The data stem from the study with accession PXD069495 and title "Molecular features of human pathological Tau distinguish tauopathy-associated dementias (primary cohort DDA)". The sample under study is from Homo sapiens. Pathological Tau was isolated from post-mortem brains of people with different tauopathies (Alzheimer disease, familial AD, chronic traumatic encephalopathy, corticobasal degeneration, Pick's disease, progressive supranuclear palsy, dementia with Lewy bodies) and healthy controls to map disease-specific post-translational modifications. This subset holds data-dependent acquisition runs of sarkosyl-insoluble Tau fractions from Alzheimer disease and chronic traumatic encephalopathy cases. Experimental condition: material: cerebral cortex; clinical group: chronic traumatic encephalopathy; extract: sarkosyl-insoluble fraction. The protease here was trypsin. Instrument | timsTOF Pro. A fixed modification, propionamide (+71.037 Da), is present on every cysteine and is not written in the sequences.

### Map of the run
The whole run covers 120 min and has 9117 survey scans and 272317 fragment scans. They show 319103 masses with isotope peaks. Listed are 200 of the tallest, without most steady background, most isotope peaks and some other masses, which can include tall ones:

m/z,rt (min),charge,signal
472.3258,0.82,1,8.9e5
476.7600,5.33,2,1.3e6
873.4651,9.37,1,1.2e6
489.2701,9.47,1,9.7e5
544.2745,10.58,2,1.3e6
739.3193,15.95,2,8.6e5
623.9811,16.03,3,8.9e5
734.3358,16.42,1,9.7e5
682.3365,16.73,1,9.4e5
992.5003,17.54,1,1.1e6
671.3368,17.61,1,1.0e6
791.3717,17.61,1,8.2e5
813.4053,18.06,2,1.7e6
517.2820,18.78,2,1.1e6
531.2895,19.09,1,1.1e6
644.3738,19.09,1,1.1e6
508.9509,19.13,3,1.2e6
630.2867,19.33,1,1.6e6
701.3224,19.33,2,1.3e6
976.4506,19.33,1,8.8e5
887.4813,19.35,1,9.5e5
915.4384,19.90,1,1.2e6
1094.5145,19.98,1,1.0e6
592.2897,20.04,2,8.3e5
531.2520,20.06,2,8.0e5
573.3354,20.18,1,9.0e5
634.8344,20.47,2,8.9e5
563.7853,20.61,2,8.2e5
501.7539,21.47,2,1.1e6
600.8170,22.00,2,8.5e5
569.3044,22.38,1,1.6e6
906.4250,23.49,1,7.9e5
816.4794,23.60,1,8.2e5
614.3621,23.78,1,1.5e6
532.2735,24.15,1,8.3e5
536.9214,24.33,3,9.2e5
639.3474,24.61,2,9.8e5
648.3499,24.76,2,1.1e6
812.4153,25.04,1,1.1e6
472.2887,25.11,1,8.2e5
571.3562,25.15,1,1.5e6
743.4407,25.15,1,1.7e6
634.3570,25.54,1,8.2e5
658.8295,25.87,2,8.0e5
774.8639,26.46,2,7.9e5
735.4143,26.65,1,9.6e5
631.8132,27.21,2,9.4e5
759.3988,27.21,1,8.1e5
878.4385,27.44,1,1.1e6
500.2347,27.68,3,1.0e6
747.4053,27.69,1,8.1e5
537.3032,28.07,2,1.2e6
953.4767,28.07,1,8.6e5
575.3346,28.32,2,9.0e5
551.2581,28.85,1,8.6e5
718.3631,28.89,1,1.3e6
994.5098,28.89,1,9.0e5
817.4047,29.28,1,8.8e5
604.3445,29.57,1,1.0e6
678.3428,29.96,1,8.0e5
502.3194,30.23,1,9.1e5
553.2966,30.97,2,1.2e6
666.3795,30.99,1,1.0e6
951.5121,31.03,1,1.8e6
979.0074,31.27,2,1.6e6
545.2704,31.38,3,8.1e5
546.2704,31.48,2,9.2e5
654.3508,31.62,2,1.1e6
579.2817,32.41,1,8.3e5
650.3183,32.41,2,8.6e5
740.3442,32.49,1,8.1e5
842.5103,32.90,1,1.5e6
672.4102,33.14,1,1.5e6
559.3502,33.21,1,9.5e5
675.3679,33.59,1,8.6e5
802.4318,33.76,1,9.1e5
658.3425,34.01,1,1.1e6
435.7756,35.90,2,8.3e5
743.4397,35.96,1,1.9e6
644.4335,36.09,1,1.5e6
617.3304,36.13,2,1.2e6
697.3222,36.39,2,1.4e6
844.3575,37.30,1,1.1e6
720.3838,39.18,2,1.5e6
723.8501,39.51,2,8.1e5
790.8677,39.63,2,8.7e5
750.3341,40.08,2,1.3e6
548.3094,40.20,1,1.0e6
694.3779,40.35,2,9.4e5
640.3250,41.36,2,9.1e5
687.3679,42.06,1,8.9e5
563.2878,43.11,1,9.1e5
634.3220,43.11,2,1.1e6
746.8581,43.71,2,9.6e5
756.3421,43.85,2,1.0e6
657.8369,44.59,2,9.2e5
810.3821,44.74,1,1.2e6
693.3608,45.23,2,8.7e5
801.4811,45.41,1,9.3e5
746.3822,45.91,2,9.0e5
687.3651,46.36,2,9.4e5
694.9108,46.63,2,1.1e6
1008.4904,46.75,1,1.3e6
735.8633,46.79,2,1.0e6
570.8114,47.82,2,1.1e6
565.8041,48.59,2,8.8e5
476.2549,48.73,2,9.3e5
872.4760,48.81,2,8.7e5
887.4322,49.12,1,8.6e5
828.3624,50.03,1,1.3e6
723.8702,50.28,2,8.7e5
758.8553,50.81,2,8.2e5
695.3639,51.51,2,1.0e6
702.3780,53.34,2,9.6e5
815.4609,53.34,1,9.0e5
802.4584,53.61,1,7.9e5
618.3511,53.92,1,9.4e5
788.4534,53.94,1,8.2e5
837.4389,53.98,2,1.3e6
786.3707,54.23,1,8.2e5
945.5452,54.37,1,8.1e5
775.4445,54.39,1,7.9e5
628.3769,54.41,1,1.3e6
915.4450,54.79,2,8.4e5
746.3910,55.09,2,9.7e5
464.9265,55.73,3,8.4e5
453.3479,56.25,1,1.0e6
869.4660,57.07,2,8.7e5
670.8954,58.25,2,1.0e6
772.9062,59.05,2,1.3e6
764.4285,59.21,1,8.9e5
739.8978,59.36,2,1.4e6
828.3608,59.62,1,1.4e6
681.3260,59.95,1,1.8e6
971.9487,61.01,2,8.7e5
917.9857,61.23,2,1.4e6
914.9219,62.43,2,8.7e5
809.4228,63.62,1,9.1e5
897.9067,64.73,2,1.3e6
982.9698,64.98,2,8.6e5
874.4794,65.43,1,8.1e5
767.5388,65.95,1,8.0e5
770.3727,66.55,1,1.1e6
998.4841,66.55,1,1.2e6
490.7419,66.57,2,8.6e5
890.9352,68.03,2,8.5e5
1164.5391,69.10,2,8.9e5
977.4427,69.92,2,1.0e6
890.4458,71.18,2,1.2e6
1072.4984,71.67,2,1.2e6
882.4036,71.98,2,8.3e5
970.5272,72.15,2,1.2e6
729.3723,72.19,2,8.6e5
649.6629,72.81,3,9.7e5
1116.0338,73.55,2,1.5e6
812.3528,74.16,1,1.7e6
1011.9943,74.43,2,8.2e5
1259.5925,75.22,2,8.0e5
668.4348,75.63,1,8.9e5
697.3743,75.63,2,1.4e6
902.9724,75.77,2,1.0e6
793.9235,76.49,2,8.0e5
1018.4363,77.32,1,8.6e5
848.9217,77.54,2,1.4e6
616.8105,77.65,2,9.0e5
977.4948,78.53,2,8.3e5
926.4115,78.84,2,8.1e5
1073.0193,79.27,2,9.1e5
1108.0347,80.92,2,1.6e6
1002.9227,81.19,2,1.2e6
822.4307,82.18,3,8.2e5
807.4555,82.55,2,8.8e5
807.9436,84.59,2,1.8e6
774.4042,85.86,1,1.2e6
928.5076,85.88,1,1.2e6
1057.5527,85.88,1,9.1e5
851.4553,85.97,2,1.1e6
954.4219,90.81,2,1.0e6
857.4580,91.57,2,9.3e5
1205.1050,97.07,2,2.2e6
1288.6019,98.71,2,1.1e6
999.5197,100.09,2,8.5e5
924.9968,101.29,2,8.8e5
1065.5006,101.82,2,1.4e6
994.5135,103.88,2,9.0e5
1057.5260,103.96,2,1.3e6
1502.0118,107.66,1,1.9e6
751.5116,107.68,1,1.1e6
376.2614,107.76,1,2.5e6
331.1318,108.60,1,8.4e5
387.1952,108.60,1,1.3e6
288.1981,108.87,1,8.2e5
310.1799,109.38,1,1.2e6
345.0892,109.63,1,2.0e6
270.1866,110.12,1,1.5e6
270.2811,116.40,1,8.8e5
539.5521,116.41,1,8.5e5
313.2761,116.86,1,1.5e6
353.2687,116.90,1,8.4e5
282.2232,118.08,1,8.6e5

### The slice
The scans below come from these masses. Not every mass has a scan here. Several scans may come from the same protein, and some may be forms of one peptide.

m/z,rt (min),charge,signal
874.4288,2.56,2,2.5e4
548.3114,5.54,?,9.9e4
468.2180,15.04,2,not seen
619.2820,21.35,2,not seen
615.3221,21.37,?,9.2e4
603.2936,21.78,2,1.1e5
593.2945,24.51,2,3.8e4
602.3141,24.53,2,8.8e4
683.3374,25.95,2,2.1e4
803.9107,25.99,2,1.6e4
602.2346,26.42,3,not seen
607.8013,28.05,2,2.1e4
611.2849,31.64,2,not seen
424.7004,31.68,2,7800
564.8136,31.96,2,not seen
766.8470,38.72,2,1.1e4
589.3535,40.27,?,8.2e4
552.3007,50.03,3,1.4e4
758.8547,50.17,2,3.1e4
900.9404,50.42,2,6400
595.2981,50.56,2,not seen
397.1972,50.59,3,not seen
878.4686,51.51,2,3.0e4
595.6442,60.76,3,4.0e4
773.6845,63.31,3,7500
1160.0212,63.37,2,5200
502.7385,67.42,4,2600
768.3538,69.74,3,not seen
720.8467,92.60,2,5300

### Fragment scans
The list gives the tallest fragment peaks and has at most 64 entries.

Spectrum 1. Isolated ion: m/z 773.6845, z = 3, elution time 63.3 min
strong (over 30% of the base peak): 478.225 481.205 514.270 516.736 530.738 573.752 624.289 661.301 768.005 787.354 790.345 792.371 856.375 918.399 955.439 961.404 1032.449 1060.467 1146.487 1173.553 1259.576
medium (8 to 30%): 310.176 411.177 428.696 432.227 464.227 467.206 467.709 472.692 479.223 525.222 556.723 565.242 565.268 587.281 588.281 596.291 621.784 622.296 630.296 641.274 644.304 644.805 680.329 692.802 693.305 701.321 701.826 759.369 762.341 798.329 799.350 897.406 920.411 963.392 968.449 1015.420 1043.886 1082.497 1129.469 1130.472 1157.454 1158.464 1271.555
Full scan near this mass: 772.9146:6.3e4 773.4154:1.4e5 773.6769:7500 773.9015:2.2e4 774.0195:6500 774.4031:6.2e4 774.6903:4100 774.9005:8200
Fragment assignments: 310.18: y2; 411.18: b3; 472.69: b7-NH3 2+; 481.21: b7 2+; 514.27: y4; 516.74: y8 2+; 525.22: b4; 530.74: b8 2+; 565.24: y9-NH3 2+; 573.75: y9 2+; 587.28: b9 2+; 596.29: a5; 621.78: y10-NH3 2+; 624.29: b5; 630.30: y10 2+; 644.30: b10 2+; 644.81: b10 2+ 13C; 661.30: y5; 692.80: b11-NH3 2+; 693.31: b11-NH3 2+ 13C; 701.32: b11 2+; 701.83: b11 2+ 13C; 768.01: parent-NH3 3+; 787.35: b6; 790.35: y6; 918.40: y7; 961.40: b7; 968.45: y8-CH4SO; 1015.42: y8-NH3; 1032.45: y8; 1060.47: b8; 1082.50: y9-CH4SO; 1129.47: y9-NH3; 1130.47: y9-NH3 13C; 1146.49: y9; 1173.55: b9; 1259.58: y10
Match: SWHNVYCVINNQEM[+15.9949]GFYK (0.99)

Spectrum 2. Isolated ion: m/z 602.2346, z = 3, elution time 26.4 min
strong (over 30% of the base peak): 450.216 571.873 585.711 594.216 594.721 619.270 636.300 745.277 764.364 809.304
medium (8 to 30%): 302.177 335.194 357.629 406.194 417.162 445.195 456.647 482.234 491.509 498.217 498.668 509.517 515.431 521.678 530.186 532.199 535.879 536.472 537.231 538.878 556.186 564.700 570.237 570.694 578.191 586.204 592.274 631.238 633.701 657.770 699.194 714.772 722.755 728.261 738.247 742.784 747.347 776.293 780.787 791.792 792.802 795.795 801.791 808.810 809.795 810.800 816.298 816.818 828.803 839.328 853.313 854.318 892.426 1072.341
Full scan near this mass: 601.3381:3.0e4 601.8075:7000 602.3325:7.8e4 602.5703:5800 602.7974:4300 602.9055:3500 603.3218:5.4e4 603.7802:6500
Fragment assignments: 335.19: y3; 417.16: internal SEEA; 445.20: b4; 450.22: y4; 498.22: b5-H2O; 619.27: y5-NH3; 636.30: y5; 745.28: y12 2+; 764.36: y6; 809.80: y13 2+; 853.31: y14 2+; 892.43: y7
Match: VSEEAESQQQWDTSK with an iron(III) ion in place of three protons (+52.911 Da) (unlocalised) (0.90)

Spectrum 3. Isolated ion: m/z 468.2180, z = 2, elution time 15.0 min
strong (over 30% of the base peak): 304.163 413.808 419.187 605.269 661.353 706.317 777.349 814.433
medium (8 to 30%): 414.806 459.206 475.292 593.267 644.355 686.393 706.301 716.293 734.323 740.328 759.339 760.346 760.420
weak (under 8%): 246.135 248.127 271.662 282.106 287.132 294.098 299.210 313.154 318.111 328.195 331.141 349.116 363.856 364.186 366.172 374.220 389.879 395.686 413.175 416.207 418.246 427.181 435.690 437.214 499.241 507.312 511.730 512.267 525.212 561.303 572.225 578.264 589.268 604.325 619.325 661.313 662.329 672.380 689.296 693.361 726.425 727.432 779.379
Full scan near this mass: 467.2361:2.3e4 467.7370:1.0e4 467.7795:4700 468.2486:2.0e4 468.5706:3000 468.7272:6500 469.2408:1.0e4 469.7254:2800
Fragment assignments: 287.13: y2-NH3; 304.16: y2; 313.15: b4-H2O; 419.19: y3; 459.21: parent-H2O 2+; 605.27: y4; 689.30: y5-NH3; 706.32: y5; 759.34: y6-H2O; 777.35: y6
Match: SAATWDER (0.99)

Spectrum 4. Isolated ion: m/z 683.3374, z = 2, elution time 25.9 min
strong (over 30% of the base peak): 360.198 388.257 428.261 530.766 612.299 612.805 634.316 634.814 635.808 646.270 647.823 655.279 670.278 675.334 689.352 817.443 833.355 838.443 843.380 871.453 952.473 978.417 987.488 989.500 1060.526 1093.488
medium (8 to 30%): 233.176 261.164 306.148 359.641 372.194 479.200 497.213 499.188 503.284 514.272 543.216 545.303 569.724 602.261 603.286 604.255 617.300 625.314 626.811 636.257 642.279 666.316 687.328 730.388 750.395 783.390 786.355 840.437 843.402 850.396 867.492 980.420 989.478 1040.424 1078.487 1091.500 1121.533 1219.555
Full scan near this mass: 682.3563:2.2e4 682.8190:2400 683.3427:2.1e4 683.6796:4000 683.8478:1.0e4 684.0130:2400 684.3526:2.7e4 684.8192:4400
Fragment assignments: 306.15: b3; 388.26: y3; 503.28: y4; 530.77: y10 2+; 603.29: y11-H2O 2+; 612.30: y11 2+; 612.81: y11 2+ 13C; 647.82: y12 2+; 689.35: y6; 817.44: y7; 978.42: b10; 989.50: y9; 1060.53: y10; 1091.50: b11; 1219.56: b12
Match: AAYAGDKADDIQK (0.99)

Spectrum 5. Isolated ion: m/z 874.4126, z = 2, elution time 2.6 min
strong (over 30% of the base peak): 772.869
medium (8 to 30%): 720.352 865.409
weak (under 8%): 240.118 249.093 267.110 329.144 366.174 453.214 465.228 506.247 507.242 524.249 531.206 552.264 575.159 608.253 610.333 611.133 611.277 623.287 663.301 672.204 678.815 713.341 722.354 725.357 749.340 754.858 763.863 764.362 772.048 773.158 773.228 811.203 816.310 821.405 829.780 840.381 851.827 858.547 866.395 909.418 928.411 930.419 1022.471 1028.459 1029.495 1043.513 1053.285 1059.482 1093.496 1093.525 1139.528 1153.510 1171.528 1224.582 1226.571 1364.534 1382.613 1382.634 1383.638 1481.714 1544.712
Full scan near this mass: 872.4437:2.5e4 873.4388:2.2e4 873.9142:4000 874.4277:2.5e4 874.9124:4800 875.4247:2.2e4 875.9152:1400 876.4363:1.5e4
Fragment assignments: 267.11: b2; 366.17: b3; 453.21: b4; 465.23: y2; 524.25: b5; 552.26: y3; 611.28: b6; 623.29: y4; 720.35: y5; 821.41: y6; 840.38: b8; 865.41: parent-H2O 2+; 909.42: b9-H2O; 1028.46: b10; 1224.58: y10; 1382.63: y12; 1481.71: y13
Match: HEVSASTQSTPASS[+203.0794]R (0.75); HEVSASTQSTPAS[+203.0794]SR (0.10)

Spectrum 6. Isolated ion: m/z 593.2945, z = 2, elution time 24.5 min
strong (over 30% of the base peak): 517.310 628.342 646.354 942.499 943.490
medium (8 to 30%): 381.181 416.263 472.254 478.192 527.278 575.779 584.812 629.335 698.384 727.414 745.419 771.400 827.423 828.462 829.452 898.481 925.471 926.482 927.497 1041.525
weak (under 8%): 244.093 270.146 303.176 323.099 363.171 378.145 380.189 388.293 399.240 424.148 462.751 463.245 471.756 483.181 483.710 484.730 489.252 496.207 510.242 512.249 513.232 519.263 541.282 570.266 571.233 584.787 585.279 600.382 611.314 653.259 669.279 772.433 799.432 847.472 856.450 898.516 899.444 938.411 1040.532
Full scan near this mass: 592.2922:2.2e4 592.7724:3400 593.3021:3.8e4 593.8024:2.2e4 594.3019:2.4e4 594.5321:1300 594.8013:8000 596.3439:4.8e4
Fragment assignments: 244.09: b2; 303.18: y2; 399.24: y3-NH3; 416.26: y3; 424.15: b4-NH3; 462.75: y8-H2O 2+; 463.25: y8-NH3 2+; 471.76: y8 2+; 517.31: y4; 527.28: y9-NH3 2+; 584.79: parent-NH3 2+; 628.34: y5-H2O; 629.34: y5-NH3; 646.35: y5; 669.28: b6; 727.41: y6-H2O; 745.42: y6; 828.46: y7; 925.47: y8-NH3; 942.50: y8
Match: DQNT[-18.0106]VETLQR (0.90)

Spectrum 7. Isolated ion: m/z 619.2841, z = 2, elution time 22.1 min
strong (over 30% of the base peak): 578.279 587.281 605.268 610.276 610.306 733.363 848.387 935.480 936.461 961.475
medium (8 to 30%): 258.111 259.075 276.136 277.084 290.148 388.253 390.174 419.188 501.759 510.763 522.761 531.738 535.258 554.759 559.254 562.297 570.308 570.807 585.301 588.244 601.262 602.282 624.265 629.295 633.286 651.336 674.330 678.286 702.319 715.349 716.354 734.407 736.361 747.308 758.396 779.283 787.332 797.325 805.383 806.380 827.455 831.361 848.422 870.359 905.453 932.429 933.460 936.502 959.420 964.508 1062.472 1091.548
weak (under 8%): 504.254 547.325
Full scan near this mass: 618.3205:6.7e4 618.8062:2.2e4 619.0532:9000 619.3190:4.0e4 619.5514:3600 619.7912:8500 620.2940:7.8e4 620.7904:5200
Fragment assignments: 259.08: b2-H2O; 277.08: b2; 290.15: y2; 390.17: b3; 419.19: y3; 522.76: y8-CH4SO 2+; 554.76: y8 2+; 559.25: internal DKWE; 587.28: parent-CH4SO 2+; 588.24: y4-NH3; 605.27: y4; 610.28: parent-H2O 2+; 633.29: b5; 715.35: y5-H2O; 733.36: y5; 831.36: y6-NH3; 848.39: y6; 961.48: y7
Match: EM[+15.9949]IDKWEDR (0.99)

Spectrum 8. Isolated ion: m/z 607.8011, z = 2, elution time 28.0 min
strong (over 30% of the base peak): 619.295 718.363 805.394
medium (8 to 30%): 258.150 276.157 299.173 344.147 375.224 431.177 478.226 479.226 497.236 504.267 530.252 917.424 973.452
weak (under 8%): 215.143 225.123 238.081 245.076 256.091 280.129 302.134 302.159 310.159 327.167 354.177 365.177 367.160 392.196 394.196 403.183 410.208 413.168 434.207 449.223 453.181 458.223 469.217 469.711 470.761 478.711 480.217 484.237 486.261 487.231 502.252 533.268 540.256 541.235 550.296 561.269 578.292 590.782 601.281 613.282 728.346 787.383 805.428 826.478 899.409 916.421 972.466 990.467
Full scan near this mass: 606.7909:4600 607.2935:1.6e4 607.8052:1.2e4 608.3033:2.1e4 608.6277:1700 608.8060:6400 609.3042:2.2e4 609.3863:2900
Fragment assignments: 225.12: b2; 245.08: internal DE; 276.16: y2; 299.17: internal IGQ; 302.13: internal SVD; 344.15: internal VDE; 375.22: y3; 392.20: b4-H2O; 394.20: y7-H2O 2+; 410.21: b4; 431.18: internal SVDE; 458.22: y8-H2O 2+; 479.23: b5-H2O; 486.26: y4-H2O; 497.24: b5; 504.27: y4; 578.29: b6-H2O; 601.28: y5-H2O; 619.30: y5; 718.36: y6; 787.38: y7-H2O; 805.39: y7; 916.42: y8-NH3; 972.47: y9-H2O; 973.45: y9-NH3; 990.47: y9
Match: [-18.0106]-EIGQSVDEVEK (0.75); anything else (0.25)

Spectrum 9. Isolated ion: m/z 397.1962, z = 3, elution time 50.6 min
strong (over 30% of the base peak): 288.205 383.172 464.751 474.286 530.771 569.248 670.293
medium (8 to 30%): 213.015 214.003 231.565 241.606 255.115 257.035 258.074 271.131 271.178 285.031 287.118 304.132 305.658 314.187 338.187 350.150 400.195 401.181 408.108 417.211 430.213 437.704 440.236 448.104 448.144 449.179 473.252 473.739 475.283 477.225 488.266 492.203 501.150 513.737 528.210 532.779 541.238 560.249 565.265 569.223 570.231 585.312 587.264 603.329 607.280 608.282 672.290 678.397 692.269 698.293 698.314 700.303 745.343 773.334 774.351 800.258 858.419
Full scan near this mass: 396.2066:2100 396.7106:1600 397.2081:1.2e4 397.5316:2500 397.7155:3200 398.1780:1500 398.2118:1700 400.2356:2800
Fragment assignments: 271.18: y2-NH3; 288.21: y2; 383.17: b3-H2O; 401.18: b3; 464.75: y6-NH3 2+; 474.29: y3; 530.77: y7 2+; 569.25: b4-H2O; 570.23: b4-NH3; 585.31: y4-H2O; 587.26: b4; 603.33: y4; 698.29: b5-H2O
Match: EDRWEWLR (0.99)

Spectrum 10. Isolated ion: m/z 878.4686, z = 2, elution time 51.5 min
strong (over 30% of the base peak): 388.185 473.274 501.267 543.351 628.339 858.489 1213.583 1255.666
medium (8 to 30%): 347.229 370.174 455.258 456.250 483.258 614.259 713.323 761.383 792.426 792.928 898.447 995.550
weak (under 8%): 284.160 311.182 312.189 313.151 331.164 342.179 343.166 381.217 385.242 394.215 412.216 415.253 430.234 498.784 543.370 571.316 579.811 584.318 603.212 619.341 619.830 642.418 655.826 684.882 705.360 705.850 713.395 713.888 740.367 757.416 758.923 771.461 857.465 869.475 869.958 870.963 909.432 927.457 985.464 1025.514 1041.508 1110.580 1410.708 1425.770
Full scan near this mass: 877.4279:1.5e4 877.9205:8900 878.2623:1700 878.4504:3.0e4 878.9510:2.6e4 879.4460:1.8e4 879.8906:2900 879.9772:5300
Fragment assignments: 284.16: internal PVS; 313.15: b4-H2O; 331.16: b4; 347.23: y3; 370.17: b5-H2O; 388.19: b5; 473.27: a6; 483.26: b6-H2O; 501.27: b6; 543.35: y5; 579.81: y10 2+; 614.26: internal PYHSE; 619.34: y11-H2O 2+; 619.83: y11-NH3 2+; 628.34: y11 2+; 642.42: y6; 655.83: b13 2+; 684.88: y12 2+; 705.36: b14 2+; 713.32: internal PYHSEV; 713.40: y13 2+; 761.38: b8; 771.46: y7; 792.43: y15 2+; 858.49: y8; 869.48: parent-H2O 2+; 869.96: parent-NH3 2+; 898.45: b9; 985.46: b10; 995.55: y9; 1213.58: b12; 1255.67: y11; 1425.77: y13
Match: TAASGIPYHSEVPVSLK (0.99)

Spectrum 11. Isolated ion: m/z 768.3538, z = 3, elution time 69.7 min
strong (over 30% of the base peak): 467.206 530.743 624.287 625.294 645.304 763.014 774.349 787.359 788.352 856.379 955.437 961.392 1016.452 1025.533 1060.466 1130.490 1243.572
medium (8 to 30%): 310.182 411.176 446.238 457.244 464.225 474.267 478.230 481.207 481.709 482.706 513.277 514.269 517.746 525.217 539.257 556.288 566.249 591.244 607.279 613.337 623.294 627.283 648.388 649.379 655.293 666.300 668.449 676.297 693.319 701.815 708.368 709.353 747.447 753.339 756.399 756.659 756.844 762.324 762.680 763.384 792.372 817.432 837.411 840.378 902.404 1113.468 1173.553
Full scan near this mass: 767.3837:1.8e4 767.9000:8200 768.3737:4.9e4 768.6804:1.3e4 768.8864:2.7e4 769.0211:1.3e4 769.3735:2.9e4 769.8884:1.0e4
Relative to scan 1, this peptide measures about 15.99 Da lighter. The peaks in common include scan 1's b5, b6, b7, b7 2+, b8, b8 2+, b9 and y4. Shifted by that mass: that scan's y5 to 645.30, y6 to 774.35, y7 to 902.40, y8 to 1016.45, y9 to 1130.49.
Fragment assignments: 411.18: b3; 457.24: y3; 481.21: b7 2+; 481.71: b7 2+ 13C; 514.27: y4; 525.22: b4; 530.74: b8 2+; 624.29: b5; 645.30: y5; 756.84: b12-NH3 2+; 762.68: parent-NH3 3+; 763.01: parent-NH3 3+ 13C; 774.35: y6; 787.36: b6; 840.38: y13 2+; 902.40: y7; 961.39: b7; 1016.45: y8; 1060.47: b8; 1113.47: y9-NH3; 1130.49: y9; 1173.55: b9; 1243.57: y10
Match: SWHNVYCVINNQEMGFYK (0.99)

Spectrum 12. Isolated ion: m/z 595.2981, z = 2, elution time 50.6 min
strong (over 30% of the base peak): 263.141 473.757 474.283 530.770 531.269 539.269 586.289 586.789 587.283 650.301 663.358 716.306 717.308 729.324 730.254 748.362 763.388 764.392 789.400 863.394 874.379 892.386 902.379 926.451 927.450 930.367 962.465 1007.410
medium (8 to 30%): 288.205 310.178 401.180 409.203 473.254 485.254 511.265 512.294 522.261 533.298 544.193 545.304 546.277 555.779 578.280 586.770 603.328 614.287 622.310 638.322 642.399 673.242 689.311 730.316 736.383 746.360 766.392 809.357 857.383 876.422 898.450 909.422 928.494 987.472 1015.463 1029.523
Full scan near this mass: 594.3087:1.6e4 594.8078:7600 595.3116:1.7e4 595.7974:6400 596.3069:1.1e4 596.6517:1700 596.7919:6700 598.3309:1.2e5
Same neutral mass as scan 9, in a different charge state and at about the same time. Shared peaks include that scan's b3, y2, y3, y4 and y7 2+.
Fragment assignments: 288.21: y2; 401.18: b3; 473.25: y6 2+; 474.28: y3; 522.26: y7-NH3 2+; 530.77: y7 2+; 531.27: y7 2+ 13C; 586.29: parent-H2O 2+; 586.77: parent-NH3 2+; 586.79: parent-H2O 2+ 13C; 603.33: y4; 716.31: b5; 789.40: y5; 874.38: a6; 902.38: b6; 928.49: y6-NH3; 987.47: a7; 1015.46: b7
Match: EDRWEWLR (0.99)

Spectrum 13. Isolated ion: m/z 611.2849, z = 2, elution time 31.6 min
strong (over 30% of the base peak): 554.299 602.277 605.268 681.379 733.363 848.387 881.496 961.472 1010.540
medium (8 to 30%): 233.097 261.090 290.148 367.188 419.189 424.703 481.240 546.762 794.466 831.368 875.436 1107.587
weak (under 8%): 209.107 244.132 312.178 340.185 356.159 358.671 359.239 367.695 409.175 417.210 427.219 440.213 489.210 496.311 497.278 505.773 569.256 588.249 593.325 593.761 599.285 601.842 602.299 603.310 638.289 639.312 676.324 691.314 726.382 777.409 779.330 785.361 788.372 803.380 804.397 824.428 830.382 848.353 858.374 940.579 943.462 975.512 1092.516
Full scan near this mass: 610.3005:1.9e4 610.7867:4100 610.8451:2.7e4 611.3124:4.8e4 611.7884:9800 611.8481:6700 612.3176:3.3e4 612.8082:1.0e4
Relative to scan 7, the neutral mass is about 16.00 Da lighter. The peaks in common include scan 7's y2, y3, y4, y5, y6 and y7. Shifted by that mass, divided by the ion's charge: that scan's b2 to 261.09, y8 2+ to 546.76.
Fragment assignments: 233.10: a2; 261.09: b2; 290.15: y2; 356.16: b3-H2O; 358.67: y5-NH3 2+; 367.19: y5 2+; 419.19: y3; 424.70: y6 2+; 481.24: y7 2+; 489.21: b4; 546.76: y8 2+; 588.25: y4-NH3; 599.29: b5-H2O; 602.28: parent-H2O 2+; 605.27: y4; 733.36: y5; 785.36: b6-H2O; 803.38: b6; 830.38: y6-H2O; 831.37: y6-NH3; 848.39: y6; 943.46: y7-H2O; 961.47: y7; 1092.52: y8
Match: EMIDKWEDR (0.99)

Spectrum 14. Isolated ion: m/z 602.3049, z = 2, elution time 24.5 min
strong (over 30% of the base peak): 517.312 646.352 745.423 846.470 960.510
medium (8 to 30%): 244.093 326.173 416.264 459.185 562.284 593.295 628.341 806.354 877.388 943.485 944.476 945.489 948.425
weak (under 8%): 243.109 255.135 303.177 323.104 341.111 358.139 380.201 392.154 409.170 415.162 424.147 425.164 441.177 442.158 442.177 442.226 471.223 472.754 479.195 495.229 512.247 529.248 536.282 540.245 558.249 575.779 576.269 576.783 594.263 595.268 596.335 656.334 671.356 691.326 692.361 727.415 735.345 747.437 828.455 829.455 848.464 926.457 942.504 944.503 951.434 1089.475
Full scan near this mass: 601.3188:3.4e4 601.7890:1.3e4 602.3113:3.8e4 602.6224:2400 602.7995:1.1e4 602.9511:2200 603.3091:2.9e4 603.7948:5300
Relative to scan 6, the neutral mass is about 18.02 Da heavier. Shared peaks include that scan's b2, y2, y3, y4, y5 and y6. Moved by the same mass: scan 6's y7 to 846.47, y8 to 960.51.
Fragment assignments: 243.11: internal QN; 244.09: b2; 303.18: y2; 341.11: b3-NH3; 358.14: b3; 416.26: y3; 441.18: b4-H2O; 442.16: b4-NH3; 459.19: b4; 517.31: y4; 536.28: y9-NH3 2+; 540.25: b5-H2O; 558.25: b5; 593.30: parent-H2O 2+; 628.34: y5-H2O; 646.35: y5; 727.42: y6-H2O; 745.42: y6; 828.46: y7-H2O; 846.47: y7; 942.50: y8-H2O; 943.49: y8-NH3; 960.51: y8
Match: DQNTVETLQR (0.99)

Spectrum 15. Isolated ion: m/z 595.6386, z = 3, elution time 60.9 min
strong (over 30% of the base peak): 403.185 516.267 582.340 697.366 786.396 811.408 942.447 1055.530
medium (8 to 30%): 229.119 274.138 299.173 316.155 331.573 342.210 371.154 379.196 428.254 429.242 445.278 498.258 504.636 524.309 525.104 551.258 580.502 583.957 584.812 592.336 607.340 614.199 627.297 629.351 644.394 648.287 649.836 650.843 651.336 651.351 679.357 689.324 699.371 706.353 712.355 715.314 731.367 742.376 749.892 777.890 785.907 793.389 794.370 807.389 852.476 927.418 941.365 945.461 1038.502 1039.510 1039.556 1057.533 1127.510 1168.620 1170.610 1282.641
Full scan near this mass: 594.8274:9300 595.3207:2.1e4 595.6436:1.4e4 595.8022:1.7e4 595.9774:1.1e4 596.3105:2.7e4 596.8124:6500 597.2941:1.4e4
Fragment assignments: 229.12: internal VE; 274.14: a3; 299.17: internal QGI; 371.15: b4-H2O; 403.19: internal SSVE; 428.25: y4-NH3; 445.28: y4; 582.34: y5; 584.81: y10 2+; 697.37: y6; 712.36: b7-H2O; 742.38: y13 2+; 785.91: y14 2+; 794.37: y7-NH3; 811.41: y7; 942.45: y8; 1038.50: y9-NH3; 1039.51: y9-NH3 13C; 1055.53: y9; 1168.62: y10
Match: DVSSVELLMNN[+0.9840]HQGIK (0.95)

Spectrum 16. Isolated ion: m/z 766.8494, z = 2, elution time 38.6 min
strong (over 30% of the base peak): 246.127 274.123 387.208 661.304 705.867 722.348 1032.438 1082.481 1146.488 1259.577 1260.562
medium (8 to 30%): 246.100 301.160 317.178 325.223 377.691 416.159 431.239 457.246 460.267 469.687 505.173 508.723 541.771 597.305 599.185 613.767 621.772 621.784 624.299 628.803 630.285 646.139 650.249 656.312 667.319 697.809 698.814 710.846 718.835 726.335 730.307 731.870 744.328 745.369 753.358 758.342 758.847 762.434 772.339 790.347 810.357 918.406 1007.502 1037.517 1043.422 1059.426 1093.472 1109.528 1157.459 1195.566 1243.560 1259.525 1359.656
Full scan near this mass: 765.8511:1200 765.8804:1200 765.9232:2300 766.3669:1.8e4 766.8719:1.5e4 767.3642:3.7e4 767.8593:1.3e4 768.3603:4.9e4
Compared with scan 1, this peptide measures about 786.35 Da lighter. Recurring here: scan 1's y5, y6, y7, y9 and y10. Shifted by that mass: that scan's b8 to 274.12 (b2 here), b9 to 387.21 (b3 here).
Fragment assignments: 246.13: a2; 274.12: b2; 387.21: b3; 457.25: y3; 597.31: y5-CH4SO; 661.30: y5; 758.34: parent-NH3 2+; 758.85: parent-NH3 2+ 13C; 772.34: y6-H2O; 790.35: y6; 918.41: y7; 1059.43: b9-NH3; 1146.49: y9; 1259.58: y10
Match: CVINNQEM[+15.9949]GFYK (0.99)

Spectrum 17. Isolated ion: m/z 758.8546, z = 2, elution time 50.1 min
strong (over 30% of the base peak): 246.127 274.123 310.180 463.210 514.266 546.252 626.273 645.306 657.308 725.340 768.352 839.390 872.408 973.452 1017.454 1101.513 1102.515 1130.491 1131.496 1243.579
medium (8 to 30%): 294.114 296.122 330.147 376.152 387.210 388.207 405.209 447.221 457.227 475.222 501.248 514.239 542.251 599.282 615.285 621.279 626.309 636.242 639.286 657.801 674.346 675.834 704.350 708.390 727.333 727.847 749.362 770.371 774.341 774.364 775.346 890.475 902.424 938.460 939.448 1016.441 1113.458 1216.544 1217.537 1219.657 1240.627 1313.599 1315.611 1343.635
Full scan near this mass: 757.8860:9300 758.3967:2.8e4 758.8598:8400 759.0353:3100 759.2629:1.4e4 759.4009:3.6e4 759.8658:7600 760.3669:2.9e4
Compared with scan 16, this peptide measures about 15.99 Da lighter. Recurring here: that scan's b2 and b3. Shifted by that mass: that scan's y5 to 645.31, y6 to 774.34, y7 to 902.42, y9 to 1130.49, y10 to 1243.58.
Fragment assignments: 246.13: a2; 274.12: b2; 310.18: y2; 387.21: b3; 501.25: b4; 514.27: y4; 615.29: b5; 645.31: y5; 725.34: b6-H2O; 774.34: y6; 872.41: b7; 902.42: y7; 1016.44: y8; 1113.46: y9-NH3; 1130.49: y9; 1131.50: y9 13C; 1243.58: y10
Match: CVINNQEMGFYK (0.99)

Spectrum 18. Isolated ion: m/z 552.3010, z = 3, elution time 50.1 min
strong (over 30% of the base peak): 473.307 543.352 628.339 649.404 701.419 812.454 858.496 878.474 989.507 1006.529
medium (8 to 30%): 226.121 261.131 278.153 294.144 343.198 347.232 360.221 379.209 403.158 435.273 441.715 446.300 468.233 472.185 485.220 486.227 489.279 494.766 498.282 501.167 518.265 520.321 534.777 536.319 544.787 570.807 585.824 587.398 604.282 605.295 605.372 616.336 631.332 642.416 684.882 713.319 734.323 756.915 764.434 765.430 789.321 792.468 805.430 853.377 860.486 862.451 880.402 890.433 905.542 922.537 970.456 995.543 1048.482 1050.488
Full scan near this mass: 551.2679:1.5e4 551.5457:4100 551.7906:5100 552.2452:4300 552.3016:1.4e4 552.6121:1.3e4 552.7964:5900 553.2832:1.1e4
Against scan 10, this peptide measures about 101.04 Da lighter. The peaks in common include that scan's y3, y5, y6, y8, y11 2+ and y12 2+. Moved by the same mass, divided by the ion's charge: that scan's b13 2+ to 605.30 (b12 2+ here).
Fragment assignments: 347.23: y3; 446.30: y4; 485.22: internal PYHS; 489.28: y9-H2O 2+; 498.28: y9 2+; 543.35: y5; 570.81: y10-H2O 2+; 605.30: b12 2+; 628.34: y11 2+; 642.42: y6; 684.88: y12 2+; 756.92: y14 2+; 858.50: y8
Match: AASGIPYHSEVPVSLK (0.99)

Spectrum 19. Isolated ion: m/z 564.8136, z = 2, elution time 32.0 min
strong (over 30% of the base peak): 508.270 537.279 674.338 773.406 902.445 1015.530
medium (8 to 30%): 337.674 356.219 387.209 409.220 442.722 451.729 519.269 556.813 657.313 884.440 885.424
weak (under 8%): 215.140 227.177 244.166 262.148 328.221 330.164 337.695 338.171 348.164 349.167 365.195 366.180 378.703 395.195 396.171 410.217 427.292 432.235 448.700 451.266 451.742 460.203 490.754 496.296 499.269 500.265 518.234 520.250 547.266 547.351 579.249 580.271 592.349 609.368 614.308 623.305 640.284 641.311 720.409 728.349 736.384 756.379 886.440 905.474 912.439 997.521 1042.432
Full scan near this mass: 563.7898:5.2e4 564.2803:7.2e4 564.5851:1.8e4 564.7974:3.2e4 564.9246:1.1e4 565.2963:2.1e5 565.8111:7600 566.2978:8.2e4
Fragment assignments: 227.18: b2; 262.15: y2; 328.22: a3; 337.67: y5 2+; 356.22: b3; 365.20: internal VHQ; 366.18: internal EVH; 387.21: y6 2+; 409.22: y3; 442.72: y7-H2O 2+; 451.73: y7 2+; 499.27: y8-H2O 2+; 508.27: y8 2+; 519.27: y4-H2O; 520.25: y4-NH3; 537.28: y4; 592.35: b5; 657.31: y5-NH3; 674.34: y5; 720.41: b6; 756.38: y6-NH3; 773.41: y6; 884.44: y7-H2O; 885.42: y7-NH3; 902.45: y7; 997.52: y8-H2O; 1015.53: y8
Match: ILEVHQFSR (0.99)

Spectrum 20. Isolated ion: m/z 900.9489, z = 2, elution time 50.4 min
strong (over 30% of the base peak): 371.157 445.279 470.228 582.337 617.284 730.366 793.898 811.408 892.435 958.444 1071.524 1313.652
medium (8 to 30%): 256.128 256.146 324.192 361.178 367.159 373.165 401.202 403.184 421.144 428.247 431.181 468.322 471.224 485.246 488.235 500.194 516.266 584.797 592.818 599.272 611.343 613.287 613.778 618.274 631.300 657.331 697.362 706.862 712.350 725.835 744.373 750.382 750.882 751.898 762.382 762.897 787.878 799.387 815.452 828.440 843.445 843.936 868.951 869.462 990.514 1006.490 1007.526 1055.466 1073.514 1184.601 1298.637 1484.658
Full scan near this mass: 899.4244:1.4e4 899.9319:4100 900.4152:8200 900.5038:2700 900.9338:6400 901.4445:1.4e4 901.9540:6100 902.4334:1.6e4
Against scan 15, this peptide measures about 15.99 Da heavier. Shared peaks include that scan's y4, y5, y6 and y7. Moved by the same mass, divided by the ion's charge: that scan's y8 to 958.44, y9 to 1071.52, y10 to 1184.60, y10 2+ to 592.82, y13 2+ to 750.38.
Fragment assignments: 371.16: b4-H2O; 403.18: internal SSVE; 428.25: y4-NH3; 445.28: y4; 470.23: b5-H2O; 488.24: b5; 582.34: y5; 592.82: y10 2+; 599.27: b6-H2O; 617.28: b6; 657.33: y11 2+; 697.36: y6; 706.86: y12 2+; 712.35: b7-H2O; 730.37: b7; 750.38: y13 2+; 750.88: y13 2+ 13C; 793.90: y14 2+; 811.41: y7; 815.45: a8; 843.45: b8; 868.95: parent-CH4SO 2+; 892.44: parent-NH3 2+; 958.44: y8; 1007.53: y9-CH4SO; 1071.52: y9; 1184.60: y10; 1313.65: y11; 1484.66: b13
Match: DVSSVELLM[+15.9949]NN[+0.9840]HQGIK (0.95)

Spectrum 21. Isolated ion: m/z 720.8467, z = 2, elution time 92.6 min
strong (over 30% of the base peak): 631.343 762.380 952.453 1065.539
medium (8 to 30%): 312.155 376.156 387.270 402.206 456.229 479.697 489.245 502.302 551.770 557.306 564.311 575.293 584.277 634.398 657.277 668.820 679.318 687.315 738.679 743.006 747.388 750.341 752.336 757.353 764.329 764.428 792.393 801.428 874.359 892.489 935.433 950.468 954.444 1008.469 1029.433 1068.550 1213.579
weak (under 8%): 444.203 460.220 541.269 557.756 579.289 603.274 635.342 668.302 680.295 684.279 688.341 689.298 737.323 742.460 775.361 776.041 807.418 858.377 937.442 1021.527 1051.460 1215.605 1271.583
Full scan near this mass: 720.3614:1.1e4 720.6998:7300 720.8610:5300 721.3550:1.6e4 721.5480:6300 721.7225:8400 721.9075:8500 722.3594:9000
Fragment assignments: 312.16: b3-CH4SO; 376.16: b3; 387.27: y3; 489.25: b4; 502.30: y4; 631.34: y5; 679.32: b5; 762.38: y6; 935.43: y7-NH3; 952.45: y7; 1065.54: y8
Match: DLM[+15.9949]LW[+3.9949]MEDVIR (0.90)

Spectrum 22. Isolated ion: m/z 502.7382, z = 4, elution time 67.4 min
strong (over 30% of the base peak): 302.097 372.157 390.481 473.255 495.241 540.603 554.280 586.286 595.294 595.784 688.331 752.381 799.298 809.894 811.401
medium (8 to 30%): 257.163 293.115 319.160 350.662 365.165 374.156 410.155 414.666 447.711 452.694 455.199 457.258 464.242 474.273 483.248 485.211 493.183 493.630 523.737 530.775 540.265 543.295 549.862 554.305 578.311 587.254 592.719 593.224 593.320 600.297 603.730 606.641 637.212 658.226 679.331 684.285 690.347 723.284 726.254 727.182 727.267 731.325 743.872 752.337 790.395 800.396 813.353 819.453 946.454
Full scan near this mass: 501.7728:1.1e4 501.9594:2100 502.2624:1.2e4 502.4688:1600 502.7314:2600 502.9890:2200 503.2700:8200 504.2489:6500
Fragment assignments: 372.16: b3-H2O; 457.26: y3-NH3; 473.26: y6 2+; 530.78: y7 2+; 540.27: y11 3+; 543.30: internal IDKW; 586.29: y8-H2O 2+; 595.29: y8 2+; 679.33: y9-H2O 2+; 688.33: y9 2+; 743.87: y10-NH3 2+; 752.38: y10 2+; 809.89: y11 2+
Match: EM[+15.9949]IDKWEDRWEWLR (0.99)

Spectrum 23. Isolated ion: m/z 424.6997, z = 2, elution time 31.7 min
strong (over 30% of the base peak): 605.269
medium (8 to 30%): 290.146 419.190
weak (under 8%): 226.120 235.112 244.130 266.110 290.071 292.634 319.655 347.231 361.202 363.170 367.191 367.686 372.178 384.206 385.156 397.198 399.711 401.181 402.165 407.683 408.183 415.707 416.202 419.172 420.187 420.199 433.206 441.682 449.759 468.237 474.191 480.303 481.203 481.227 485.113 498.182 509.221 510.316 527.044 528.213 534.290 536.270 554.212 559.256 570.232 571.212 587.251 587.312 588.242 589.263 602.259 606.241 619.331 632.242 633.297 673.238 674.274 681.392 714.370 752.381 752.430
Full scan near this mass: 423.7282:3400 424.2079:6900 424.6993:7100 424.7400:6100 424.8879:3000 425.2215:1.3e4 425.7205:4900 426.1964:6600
Fragment assignments: 226.12: b3-H2O; 244.13: b3; 401.18: y3-H2O; 402.17: y3-NH3; 419.19: y3; 587.25: y4-H2O; 588.24: y4-NH3; 605.27: y4; 674.27: b6
Match: AATWDER (0.45); anything else (0.55)

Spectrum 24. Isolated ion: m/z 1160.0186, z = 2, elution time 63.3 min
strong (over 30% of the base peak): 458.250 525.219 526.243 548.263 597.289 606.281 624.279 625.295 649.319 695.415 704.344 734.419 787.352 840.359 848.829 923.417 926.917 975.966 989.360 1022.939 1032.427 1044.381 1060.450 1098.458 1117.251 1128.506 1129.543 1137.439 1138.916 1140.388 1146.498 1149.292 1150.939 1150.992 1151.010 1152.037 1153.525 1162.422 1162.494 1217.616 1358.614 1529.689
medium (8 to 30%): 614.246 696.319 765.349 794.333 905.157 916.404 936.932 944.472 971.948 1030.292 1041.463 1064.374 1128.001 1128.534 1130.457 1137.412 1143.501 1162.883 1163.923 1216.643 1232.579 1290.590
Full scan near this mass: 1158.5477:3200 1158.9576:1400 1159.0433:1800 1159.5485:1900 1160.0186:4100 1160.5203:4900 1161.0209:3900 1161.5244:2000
The same neutral mass as scan 1, at another charge and at about the same time. Recurring here: scan 1's b4, b5, b6, b8, y8 and y9.
Fragment assignments: 525.22: b4; 606.28: b5-H2O; 624.28: b5; 765.35: b12 2+; 787.35: b6; 1032.43: y8; 1060.45: b8; 1146.50: y9; 1151.01: parent-H2O 2+; 1358.61: y11; 1529.69: b12
Match: SWHNVYCVINNQEM[+15.9949]GFYK (0.90)

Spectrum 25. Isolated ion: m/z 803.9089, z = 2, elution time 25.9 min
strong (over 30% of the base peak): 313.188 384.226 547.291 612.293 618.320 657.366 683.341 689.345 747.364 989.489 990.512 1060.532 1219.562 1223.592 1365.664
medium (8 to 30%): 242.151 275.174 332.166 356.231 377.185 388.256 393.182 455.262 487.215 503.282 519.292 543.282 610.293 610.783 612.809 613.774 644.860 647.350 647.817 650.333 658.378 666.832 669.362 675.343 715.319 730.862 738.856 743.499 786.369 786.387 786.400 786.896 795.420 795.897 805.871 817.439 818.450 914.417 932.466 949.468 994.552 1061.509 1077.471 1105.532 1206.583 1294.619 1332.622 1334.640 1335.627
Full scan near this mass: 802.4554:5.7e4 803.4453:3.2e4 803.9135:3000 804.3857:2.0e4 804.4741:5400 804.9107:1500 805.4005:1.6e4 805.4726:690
Against scan 4, this peptide measures about 241.14 Da heavier. Recurring here: that scan's y3, y4, y6, y7, y10, y11 2+ and y12 2+. Shifted by that mass: scan 4's b3 to 547.29 (b5 here), b10 to 1219.56 (b12 here), b11 to 1332.62 (b13 here).
Fragment assignments: 242.15: b2; 275.17: y2; 313.19: b3; 356.23: a4; 377.19: internal AAYA; 384.23: b4; 388.26: y3; 503.28: y4; 519.29: a5; 547.29: b5; 610.29: b12 2+; 612.29: y11 2+; 618.32: b6; 647.35: a7; 647.82: y12 2+; 666.83: b13 2+; 675.34: b7; 683.34: y13 2+; 689.35: y6; 730.86: b14 2+; 738.86: y14-NH3 2+; 747.36: y14 2+; 817.44: y7; 818.45: y7 13C; 932.47: y8; 989.49: b10; 1060.53: y10; 1206.58: y11-NH3; 1219.56: b12; 1223.59: y11; 1294.62: y12; 1332.62: b13; 1365.66: y13
Match: LQAAYAGDKADDIQK (0.99)

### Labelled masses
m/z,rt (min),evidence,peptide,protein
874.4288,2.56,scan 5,HEVSASTQSTPASS[+203.0794]R (site uncertain),SPTBN1
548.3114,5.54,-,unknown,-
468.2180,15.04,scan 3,SAATWDER,SPTBN1
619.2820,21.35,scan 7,EM[+15.9949]IDKWEDR,SPTBN1
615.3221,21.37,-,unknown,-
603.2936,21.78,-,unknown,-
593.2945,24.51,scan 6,DQNT[-18.0106]VETLQR,SPTBN1
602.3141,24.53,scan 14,DQNTVETLQR,SPTBN1
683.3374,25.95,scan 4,AAYAGDKADDIQK,SPTBN1
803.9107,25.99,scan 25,LQAAYAGDKADDIQK,SPTBN1
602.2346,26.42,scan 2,"VSEEAESQQQWDTSK and an iron(III) ion in place of three protons (+52.911 Da), position not fixed by the fragments",SPTBN1
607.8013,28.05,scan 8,[-18.0106]-EIGQSVDEVEK (uncertain),"SPTBN1, if the peptide is right"
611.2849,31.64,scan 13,EMIDKWEDR,SPTBN1
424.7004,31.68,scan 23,AATWDER (only a guess),"SPTBN1, if the peptide is right"
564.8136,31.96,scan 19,ILEVHQFSR,SPTBN1
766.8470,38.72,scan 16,CVINNQEM[+15.9949]GFYK,SPTBN1
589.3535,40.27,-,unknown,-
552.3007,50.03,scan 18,AASGIPYHSEVPVSLK,SPTBN1
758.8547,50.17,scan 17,CVINNQEMGFYK,SPTBN1
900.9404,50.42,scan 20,DVSSVELLM[+15.9949]NN[+0.9840]HQGIK,SPTBN1
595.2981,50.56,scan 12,EDRWEWLR,SPTBN1
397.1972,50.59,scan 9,EDRWEWLR,SPTBN1
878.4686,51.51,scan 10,TAASGIPYHSEVPVSLK,SPTBN1
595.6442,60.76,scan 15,DVSSVELLMNN[+0.9840]HQGIK,SPTBN1
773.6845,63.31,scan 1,SWHNVYCVINNQEM[+15.9949]GFYK,SPTBN1
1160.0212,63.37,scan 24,SWHNVYCVINNQEM[+15.9949]GFYK,SPTBN1
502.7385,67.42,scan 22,EM[+15.9949]IDKWEDRWEWLR,SPTBN1
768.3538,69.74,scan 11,SWHNVYCVINNQEMGFYK,SPTBN1
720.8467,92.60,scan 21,DLM[+15.9949]LW[+3.9949]MEDVIR,SPTBN1

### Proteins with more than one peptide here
- Scans 1, 2, 3, 4, 5, 6, 7, 9, 10, 11, 12, 13, 14, 15, 16, 17, 18, 19, 20, 21, 22, 24 and 25: 16 peptides of Spectrin beta chain, non-erythrocytic 1 (SPTBN1, Q01082). These scans cover residues 1835-1844, 1870-1884, 1922-1932, 1942-1957, 2001-2014, 2016-2024, 2065-2072, 2109-2123, 2221-2238, 2242-2258 and 2311-2325 of its 2364 residues. Scans 8 and 23 may belong here too.